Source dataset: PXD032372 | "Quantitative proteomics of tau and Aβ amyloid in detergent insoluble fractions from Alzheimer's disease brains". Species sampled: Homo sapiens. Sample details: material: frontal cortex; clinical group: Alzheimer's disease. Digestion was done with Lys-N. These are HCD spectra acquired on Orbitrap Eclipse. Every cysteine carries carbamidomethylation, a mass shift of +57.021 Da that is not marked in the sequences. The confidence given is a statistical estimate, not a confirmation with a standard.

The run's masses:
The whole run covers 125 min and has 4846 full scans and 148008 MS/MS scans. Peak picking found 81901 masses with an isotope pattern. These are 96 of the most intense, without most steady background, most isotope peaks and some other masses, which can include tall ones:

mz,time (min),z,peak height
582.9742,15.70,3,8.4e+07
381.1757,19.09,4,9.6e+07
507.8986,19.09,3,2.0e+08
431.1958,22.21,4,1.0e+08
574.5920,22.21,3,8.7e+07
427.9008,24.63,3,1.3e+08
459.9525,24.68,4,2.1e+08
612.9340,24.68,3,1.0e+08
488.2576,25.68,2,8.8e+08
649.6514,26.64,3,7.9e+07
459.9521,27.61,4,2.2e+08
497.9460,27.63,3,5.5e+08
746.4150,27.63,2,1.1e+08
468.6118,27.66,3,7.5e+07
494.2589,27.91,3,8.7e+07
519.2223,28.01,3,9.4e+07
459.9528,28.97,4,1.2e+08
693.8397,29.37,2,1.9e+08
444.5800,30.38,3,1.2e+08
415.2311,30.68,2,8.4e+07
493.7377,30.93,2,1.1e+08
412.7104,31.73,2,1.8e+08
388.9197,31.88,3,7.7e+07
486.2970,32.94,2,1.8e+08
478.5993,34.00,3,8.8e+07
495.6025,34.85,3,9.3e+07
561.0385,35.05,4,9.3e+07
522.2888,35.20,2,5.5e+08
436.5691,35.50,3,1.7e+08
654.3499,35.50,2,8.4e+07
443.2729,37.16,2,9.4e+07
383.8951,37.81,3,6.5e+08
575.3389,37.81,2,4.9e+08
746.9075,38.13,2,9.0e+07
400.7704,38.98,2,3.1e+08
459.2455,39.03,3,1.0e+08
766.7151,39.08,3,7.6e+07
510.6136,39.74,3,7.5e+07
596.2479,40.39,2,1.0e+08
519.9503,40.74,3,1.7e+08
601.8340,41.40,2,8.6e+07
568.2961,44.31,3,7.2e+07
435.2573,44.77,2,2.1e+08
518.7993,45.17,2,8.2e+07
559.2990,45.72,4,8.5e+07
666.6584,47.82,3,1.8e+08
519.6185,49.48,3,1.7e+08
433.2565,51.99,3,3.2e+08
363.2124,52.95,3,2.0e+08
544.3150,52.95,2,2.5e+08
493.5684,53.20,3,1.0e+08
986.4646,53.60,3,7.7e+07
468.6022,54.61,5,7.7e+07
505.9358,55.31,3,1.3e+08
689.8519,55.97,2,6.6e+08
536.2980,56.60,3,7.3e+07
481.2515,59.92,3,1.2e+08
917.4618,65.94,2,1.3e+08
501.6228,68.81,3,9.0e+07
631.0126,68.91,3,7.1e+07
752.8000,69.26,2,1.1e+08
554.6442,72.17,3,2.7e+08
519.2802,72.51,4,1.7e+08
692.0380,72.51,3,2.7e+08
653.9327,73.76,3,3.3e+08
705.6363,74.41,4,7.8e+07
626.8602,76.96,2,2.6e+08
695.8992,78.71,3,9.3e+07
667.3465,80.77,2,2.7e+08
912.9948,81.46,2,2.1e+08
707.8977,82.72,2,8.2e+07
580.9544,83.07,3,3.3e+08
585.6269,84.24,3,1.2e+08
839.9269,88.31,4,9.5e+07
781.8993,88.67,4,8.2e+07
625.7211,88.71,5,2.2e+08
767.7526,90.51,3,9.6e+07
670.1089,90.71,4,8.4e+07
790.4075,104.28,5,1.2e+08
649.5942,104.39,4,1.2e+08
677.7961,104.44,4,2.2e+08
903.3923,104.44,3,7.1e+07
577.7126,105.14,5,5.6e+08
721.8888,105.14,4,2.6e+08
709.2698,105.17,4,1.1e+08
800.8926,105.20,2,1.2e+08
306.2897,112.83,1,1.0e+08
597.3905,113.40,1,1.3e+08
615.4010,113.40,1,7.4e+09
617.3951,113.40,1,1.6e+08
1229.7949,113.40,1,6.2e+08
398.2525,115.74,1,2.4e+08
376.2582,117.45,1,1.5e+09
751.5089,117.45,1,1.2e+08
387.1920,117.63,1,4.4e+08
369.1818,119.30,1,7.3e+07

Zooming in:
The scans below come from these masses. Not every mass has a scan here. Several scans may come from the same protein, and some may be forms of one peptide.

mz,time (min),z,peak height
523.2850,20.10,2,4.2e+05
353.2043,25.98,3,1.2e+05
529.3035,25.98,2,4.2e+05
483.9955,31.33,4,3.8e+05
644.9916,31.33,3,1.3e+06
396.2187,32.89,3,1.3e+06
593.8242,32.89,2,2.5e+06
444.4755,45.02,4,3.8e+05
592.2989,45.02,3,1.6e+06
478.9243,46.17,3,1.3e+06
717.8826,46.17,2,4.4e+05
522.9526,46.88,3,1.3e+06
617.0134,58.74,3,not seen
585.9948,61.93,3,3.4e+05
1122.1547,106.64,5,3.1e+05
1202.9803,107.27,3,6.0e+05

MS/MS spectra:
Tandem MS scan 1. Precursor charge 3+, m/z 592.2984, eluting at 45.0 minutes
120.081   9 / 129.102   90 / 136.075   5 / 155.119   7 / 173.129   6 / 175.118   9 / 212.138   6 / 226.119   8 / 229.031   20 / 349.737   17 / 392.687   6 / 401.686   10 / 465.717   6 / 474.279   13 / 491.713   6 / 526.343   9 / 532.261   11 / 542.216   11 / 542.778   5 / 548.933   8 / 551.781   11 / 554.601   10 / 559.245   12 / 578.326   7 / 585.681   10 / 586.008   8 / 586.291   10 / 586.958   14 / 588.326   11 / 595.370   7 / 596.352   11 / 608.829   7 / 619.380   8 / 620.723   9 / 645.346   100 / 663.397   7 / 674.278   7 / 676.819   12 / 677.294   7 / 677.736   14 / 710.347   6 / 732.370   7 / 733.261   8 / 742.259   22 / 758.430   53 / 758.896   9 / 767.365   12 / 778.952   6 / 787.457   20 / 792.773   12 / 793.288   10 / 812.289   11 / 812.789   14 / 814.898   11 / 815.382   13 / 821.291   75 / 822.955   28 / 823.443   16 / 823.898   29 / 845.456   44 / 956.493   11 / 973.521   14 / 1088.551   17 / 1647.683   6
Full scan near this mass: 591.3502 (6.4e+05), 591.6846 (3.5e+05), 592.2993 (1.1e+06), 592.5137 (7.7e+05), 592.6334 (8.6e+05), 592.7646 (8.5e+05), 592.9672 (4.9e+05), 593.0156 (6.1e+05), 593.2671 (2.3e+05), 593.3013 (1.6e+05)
Fragment assignments: y3 +WRI = 474.28 | y4 +N = 588.33 | y5 +G = 645.35 | y6 +L = 758.43 | y7 +S = 845.46 | y8 +Q = 973.52 | y9 +D = 1088.55 | y10²⁺ +K = 608.83 | y14²⁺ = 823.90 | b5 = 559.25 | b7²⁺ +KD = 401.69 | b8²⁺ +Q = 465.72 | y8-NH3 = 956.49 | y14-H2O²⁺ = 814.90 | y14-NH3²⁺ = 815.38 | b2-NH3 = 226.12 | b5-NH3 = 542.22 | b7-H2O²⁺ = 392.69 | p-H2O³⁺ = 586.29
Call: KNNSDKDQSLGNWRI 99%

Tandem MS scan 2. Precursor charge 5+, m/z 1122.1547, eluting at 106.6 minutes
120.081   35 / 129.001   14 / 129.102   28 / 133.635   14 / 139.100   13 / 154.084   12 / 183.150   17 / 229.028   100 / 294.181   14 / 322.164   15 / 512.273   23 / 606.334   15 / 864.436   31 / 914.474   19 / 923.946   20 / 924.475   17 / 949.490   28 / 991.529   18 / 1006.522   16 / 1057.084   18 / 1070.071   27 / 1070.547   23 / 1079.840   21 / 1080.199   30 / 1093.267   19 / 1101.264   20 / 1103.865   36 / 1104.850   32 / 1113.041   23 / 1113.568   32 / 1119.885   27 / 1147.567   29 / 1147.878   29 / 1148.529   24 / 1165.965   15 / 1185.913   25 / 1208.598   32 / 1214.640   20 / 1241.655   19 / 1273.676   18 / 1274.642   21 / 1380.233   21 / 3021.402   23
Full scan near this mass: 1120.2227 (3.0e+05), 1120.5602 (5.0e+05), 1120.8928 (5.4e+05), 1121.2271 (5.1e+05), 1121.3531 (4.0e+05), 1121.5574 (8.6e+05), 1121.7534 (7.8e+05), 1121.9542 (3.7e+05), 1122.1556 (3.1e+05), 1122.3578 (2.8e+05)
Fragment assignments: none
Call: not identified

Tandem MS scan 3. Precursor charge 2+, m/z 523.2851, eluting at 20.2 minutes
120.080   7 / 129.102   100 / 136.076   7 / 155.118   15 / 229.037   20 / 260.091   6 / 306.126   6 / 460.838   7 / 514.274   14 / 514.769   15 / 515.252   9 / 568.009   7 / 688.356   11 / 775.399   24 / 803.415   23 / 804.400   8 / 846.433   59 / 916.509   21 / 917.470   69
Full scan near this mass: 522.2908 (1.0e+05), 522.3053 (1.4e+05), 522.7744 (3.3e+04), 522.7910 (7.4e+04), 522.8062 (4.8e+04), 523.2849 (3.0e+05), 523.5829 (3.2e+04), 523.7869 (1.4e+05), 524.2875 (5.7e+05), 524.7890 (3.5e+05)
Fragment assignments: y6 = 688.36 | y7 +S = 775.40 | y8 +A = 846.43 | y9 +A = 917.47 | p-H2O²⁺ = 514.27 | p-NH3²⁺ = 514.77
Call: KAASAAREEL 90%

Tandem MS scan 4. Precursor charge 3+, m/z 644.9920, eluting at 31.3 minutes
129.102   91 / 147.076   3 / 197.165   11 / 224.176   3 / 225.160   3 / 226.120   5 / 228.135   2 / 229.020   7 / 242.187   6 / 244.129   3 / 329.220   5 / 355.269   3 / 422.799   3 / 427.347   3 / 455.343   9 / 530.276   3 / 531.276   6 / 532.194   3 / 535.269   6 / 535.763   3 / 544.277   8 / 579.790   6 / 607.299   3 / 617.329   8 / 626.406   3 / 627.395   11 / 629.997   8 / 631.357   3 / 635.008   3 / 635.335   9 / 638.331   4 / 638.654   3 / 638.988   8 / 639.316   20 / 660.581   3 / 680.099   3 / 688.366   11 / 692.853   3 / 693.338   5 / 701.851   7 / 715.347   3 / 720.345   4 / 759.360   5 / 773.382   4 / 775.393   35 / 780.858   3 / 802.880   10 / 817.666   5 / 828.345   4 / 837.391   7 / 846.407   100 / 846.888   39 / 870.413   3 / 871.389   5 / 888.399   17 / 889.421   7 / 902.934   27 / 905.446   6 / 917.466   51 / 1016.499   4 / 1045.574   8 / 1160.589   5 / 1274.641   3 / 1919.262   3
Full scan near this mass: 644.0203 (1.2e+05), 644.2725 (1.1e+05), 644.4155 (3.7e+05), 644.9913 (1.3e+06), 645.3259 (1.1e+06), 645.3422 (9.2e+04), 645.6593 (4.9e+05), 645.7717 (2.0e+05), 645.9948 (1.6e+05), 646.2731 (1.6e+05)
Against scan 3, this peptide measures about 887.40 Da heavier. Shared peaks include that scan's y6, y7 and y9.
Fragment assignments: y5 = 617.33 | y6 +A = 688.37 | y7 +S = 775.39 | y9 +AA = 917.47 | y10 +K = 1045.57 | y11 +D = 1160.59 | y12 +N = 1274.64 | y13²⁺ +Q = 701.85 | y14²⁺ +D = 759.36 | y15²⁺ +S = 802.88 | y16²⁺ +S = 846.41 | y17²⁺ +L = 902.93 | b2 +KL = 242.19 | b3 +S = 329.22 | b5 +SD = 531.28 | b7 +QN = 773.38 | b8 +D = 888.40 | b9 +K = 1016.50 | b10²⁺ +A = 544.28 | b11²⁺ +A = 579.79 | y13-H2O²⁺ = 692.85 | y13-NH3²⁺ = 693.34 | y16-H2O²⁺ = 837.39 | b2-H2O = 224.18 | b2-NH3 = 225.16 | b8-NH3 = 871.39 | b10-H2O²⁺ = 535.27 | b10-NH3²⁺ = 535.76 | p-H2O³⁺ = 638.99 | p-NH3³⁺ = 639.32 | internal DK = 244.13
Call: KLSSDQNDKAASAAREEL 99%

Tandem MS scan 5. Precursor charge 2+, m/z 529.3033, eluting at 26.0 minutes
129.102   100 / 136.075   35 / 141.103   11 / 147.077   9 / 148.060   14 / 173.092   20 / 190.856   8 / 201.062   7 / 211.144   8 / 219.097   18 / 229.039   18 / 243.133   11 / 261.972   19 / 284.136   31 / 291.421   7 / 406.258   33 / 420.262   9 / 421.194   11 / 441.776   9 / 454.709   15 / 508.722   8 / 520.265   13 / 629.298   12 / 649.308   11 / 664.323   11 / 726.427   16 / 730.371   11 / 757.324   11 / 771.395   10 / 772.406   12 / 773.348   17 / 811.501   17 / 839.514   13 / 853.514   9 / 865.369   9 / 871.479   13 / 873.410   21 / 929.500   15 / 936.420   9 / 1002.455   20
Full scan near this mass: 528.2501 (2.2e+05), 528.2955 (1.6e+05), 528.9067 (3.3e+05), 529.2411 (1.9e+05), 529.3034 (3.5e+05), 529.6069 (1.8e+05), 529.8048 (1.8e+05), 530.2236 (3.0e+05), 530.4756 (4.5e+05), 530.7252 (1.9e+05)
Fragment assignments: y1 +E = 148.06 | y2 +A = 219.10 | y8 = 929.50 | b6 = 726.43 | b7 +I = 839.51 | b7²⁺ = 420.26
Call: KERLQAIAE 90%

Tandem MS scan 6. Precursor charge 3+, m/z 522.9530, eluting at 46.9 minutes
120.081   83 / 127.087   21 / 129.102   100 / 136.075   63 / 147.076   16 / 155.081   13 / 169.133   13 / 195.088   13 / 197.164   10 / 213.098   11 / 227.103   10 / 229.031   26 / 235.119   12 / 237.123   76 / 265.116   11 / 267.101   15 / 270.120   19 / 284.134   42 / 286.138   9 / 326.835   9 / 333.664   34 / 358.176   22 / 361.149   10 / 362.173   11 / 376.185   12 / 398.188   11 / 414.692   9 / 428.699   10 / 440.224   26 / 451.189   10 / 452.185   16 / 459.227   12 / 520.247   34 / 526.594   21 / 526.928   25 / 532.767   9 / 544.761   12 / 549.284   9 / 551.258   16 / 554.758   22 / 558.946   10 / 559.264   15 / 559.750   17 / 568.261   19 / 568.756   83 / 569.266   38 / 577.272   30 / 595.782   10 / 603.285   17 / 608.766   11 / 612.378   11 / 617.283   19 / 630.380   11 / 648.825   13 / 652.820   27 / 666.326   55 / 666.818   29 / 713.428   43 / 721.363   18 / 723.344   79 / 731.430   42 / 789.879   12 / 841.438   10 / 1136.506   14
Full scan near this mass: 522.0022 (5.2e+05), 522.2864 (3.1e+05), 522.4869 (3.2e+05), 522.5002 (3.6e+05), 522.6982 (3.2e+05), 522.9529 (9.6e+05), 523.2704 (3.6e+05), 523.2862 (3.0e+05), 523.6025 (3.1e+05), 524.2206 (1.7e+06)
Fragment assignments: y1 +Q = 147.08 | y2 +H = 284.13 | y4 +GV = 440.22 | y5 +E = 569.27 | y6 +P = 666.33 | y6²⁺ = 333.66 | y7 +G = 723.34 | y7²⁺ = 362.17 | b6 = 630.38 | b7 +T = 731.43 | y5-H2O = 551.26 | b3-H2O²⁺ = 169.13 | internal EGV = 286.14 | internal PEGVH = 520.25
Call: KILSTSTIGPEGVHQ 99%

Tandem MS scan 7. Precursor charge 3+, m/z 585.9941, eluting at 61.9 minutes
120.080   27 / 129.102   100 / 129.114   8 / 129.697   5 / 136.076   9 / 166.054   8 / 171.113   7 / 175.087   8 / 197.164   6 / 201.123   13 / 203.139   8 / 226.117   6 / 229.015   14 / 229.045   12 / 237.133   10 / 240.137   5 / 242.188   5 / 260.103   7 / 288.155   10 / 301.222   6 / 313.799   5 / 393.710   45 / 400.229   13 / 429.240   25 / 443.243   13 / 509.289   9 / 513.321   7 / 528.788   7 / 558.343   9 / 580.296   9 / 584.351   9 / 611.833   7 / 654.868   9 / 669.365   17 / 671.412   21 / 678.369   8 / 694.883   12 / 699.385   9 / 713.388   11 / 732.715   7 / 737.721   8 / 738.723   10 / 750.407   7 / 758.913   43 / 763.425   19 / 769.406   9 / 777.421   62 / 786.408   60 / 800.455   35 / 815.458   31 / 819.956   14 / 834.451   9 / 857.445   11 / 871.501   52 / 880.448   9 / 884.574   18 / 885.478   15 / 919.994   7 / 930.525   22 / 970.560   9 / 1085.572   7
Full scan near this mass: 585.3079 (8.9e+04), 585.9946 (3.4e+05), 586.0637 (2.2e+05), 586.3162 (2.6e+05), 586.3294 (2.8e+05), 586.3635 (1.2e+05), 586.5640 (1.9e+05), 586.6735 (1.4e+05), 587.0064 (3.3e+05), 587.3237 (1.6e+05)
Fragment assignments: y2 +LA = 203.14 | y5 +RAQ = 558.34 | y6 +L = 671.41 | y7 +E = 800.46 | y8 +A = 871.50 | y9 +V = 970.56 | b5 = 584.35 | b7 +SD = 786.41 | b7²⁺ = 393.71 | b8 +V = 885.48 | b8²⁺ = 443.24 | b10 +AE = 1085.57 | b13²⁺ +LRA = 713.39 | b14²⁺ +Q = 777.42 | b12-NH3²⁺ = 669.37 | Imm-R = 129.11
Call: KRGLESDVAELRAQLA 99%

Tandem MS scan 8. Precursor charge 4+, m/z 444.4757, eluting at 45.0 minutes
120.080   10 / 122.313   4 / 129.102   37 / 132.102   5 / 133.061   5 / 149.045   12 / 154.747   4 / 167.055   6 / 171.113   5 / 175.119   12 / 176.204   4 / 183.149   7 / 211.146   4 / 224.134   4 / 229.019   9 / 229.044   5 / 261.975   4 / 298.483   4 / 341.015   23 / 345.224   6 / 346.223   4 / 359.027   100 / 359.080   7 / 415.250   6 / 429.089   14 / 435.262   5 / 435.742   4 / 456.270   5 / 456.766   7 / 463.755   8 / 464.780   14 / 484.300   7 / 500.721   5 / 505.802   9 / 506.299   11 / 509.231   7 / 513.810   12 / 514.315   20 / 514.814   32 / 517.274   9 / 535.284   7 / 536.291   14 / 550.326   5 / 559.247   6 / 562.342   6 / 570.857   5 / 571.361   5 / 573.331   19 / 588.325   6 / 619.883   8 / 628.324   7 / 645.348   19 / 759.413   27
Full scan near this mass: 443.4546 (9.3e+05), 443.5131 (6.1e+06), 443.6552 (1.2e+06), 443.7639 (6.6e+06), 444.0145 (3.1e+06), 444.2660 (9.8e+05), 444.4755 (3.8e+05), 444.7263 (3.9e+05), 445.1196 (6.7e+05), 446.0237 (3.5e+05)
The same neutral mass as scan 1, at another charge and at about the same time. Shared peaks include that scan's b5, y4 and y5.
Fragment assignments: y1 +I = 132.10 | y4 +NWR = 588.33 | y5 +G = 645.35 | b5 = 559.25 | b9²⁺ = 509.23 | y3-H2O = 456.27 | y5-NH3 = 628.32 | b9-NH3²⁺ = 500.72
Call: KNNSDKDQSLGNWRI 90%

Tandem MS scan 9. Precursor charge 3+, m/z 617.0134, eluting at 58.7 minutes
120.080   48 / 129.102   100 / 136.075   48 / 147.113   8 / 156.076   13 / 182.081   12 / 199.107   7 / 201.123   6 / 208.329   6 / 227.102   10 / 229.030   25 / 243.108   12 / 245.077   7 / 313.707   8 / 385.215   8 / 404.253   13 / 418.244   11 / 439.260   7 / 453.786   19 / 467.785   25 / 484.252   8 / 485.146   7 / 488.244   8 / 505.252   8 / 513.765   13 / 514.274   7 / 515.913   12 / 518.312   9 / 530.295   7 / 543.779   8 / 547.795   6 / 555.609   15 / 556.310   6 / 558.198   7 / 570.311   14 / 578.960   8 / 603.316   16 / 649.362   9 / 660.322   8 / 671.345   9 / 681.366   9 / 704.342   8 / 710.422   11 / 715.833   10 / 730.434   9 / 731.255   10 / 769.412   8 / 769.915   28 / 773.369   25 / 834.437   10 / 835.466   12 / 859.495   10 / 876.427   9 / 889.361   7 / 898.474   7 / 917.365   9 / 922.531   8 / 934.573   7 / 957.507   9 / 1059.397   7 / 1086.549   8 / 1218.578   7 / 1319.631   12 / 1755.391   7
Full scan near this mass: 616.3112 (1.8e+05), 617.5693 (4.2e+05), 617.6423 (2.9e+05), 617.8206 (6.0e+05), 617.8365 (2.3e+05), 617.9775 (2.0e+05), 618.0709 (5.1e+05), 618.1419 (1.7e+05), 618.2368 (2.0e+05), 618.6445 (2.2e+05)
Fragment assignments: y2 +HS = 243.11 | y4 +LQ = 484.25 | y6 +LL = 710.42 | b6²⁺ = 385.22 | b7 +E = 898.47 | b8²⁺ +Q = 513.77 | b9²⁺ +I = 570.31 | b8-NH3²⁺ = 505.25
Call: KRQQLDEQILLLQHS 90%

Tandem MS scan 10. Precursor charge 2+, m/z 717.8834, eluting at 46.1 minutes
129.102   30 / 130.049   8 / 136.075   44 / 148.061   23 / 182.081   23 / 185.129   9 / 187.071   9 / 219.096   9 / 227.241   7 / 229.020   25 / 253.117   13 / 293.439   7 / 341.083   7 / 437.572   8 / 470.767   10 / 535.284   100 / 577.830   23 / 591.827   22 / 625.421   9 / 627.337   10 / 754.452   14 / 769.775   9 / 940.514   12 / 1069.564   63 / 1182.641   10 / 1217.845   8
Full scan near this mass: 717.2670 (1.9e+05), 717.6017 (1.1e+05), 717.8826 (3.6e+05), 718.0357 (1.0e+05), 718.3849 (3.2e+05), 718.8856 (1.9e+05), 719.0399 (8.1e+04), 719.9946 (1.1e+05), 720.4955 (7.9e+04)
Fragment assignments: y1 +Y = 182.08 | y2 +A = 253.12 | b5 = 625.42 | b6 +E = 754.45 | b8 +GE = 940.51 | b8²⁺ = 470.77 | b9 +E = 1069.56 | b9²⁺ = 535.28 | b10 +I = 1182.64 | b10²⁺ = 591.83 | b11²⁺ +A = 627.34 | internal IA = 185.13 | internal EG = 187.07 | Imm-Y = 136.08
Call: KRQVLEGEEIAY 99%

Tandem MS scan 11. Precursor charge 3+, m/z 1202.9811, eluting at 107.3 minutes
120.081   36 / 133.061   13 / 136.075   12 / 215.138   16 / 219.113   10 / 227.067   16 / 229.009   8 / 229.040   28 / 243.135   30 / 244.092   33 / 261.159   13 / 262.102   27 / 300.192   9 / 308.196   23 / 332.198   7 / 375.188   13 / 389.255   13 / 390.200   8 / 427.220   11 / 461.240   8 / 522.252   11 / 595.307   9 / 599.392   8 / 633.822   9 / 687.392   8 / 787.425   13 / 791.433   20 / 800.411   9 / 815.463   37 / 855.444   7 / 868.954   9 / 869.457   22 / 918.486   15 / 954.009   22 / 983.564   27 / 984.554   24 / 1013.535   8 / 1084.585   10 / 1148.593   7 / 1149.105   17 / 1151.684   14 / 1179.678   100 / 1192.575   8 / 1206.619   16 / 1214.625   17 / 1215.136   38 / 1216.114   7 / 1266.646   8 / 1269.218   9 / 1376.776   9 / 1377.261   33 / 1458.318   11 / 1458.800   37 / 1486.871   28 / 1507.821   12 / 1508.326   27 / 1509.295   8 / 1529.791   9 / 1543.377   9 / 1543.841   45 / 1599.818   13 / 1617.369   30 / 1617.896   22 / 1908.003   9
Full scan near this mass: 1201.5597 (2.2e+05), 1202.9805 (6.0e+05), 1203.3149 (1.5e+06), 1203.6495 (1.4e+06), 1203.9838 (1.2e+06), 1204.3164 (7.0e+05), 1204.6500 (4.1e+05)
Fragment assignments: y1 +N = 133.06 | y2 +E = 262.10 | y3 +L = 375.19 | y4 +F = 522.25 | y21²⁺ = 1214.63 | b3 +KFI = 389.26 | b5 +PL = 599.39 | b7 +SE = 815.46 | b9 +PA = 983.56 | b11 +PV = 1179.68 | b13²⁺ +PP = 687.39 | b14 +I = 1486.87 | b25²⁺ = 1376.78 | b27²⁺ +YV = 1507.82 | y2-H2O = 244.09 | a11 = 1151.68 | internal PPI = 308.20 | internal AFL = 332.20 | internal FLE = 390.20 | internal PLSE = 427.22 | internal AFLE = 461.24 | internal PLSEPA = 595.31 | Imm-F = 120.08 | Imm-Y = 136.08 | y21²⁺ M+1 = 1215.14 | b27²⁺ M+1 = 1508.33
Call: KFIPLSEPAPVPPIPNEQQLARLTDYVAFLEN 90%

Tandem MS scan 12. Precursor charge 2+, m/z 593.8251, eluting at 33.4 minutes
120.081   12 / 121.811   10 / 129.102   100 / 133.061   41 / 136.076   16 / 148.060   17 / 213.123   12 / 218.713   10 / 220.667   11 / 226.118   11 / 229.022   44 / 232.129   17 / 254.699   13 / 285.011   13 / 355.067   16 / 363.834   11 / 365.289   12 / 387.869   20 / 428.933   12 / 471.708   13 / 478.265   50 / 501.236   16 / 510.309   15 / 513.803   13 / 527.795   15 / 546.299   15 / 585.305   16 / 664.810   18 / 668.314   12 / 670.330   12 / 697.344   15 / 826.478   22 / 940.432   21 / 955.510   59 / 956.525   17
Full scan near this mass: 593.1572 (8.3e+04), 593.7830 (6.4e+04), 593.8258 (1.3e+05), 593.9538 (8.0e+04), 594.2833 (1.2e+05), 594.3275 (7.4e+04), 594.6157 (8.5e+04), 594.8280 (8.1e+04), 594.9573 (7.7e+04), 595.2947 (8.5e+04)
Fragment assignments: y1 +N = 133.06 | y2 +V = 232.13 | b7 = 826.48 | b8 +E = 955.51 | b8²⁺ = 478.27 | b9²⁺ +V = 527.80 | p-NH3²⁺ = 585.31
Call: KLRAELDEVN 85%

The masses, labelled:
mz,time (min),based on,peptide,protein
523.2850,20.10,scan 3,KAASAAREEL,LMNB2
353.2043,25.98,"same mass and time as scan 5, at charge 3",KERLQAIAE,PALM2AKAP2 (or a close relative)
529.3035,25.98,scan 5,KERLQAIAE,PALM2AKAP2 (or a close relative)
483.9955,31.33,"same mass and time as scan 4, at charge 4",KLSSDQNDKAASAAREEL,LMNB2
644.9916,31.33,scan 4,KLSSDQNDKAASAAREEL,LMNB2
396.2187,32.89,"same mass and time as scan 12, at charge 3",KLRAELDEVN,LMNB2
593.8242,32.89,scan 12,KLRAELDEVN,LMNB2
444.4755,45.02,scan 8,KNNSDKDQSLGNWRI,LMNB2
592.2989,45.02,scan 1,KNNSDKDQSLGNWRI,LMNB2
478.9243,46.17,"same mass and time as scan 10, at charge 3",KRQVLEGEEIAY,LMNB2
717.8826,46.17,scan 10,KRQVLEGEEIAY,LMNB2
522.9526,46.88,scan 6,KILSTSTIGPEGVHQ,PALM2AKAP2 (or a close relative)
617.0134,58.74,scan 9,KRQQLDEQILLLQHS,PALM2AKAP2 (or a close relative)
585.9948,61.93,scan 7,KRGLESDVAELRAQLA,LMNB2
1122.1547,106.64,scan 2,unknown,-
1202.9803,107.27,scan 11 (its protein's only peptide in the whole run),KFIPLSEPAPVPPIPNEQQLARLTDYVAFLEN,COPS8 (rests on one peptide)

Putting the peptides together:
- Scans 1, 3, 4, 7, 8, 10 and 12: 6 peptides of Lamin-B2 (LMNB2, Q03252). These scans cover residues 123-132, 170-185, 290-307 and 489-515 of its 620 residues.
- Scans 5, 6 and 9: 3 peptides of Isoform 6 of PALM2-AKAP2 fusion protein (PALM2AKAP2, Q9Y2D5-8). These scans cover residues 8-16, 27-41 and 184-198 of its 411 residues. Each could also come from a close relative.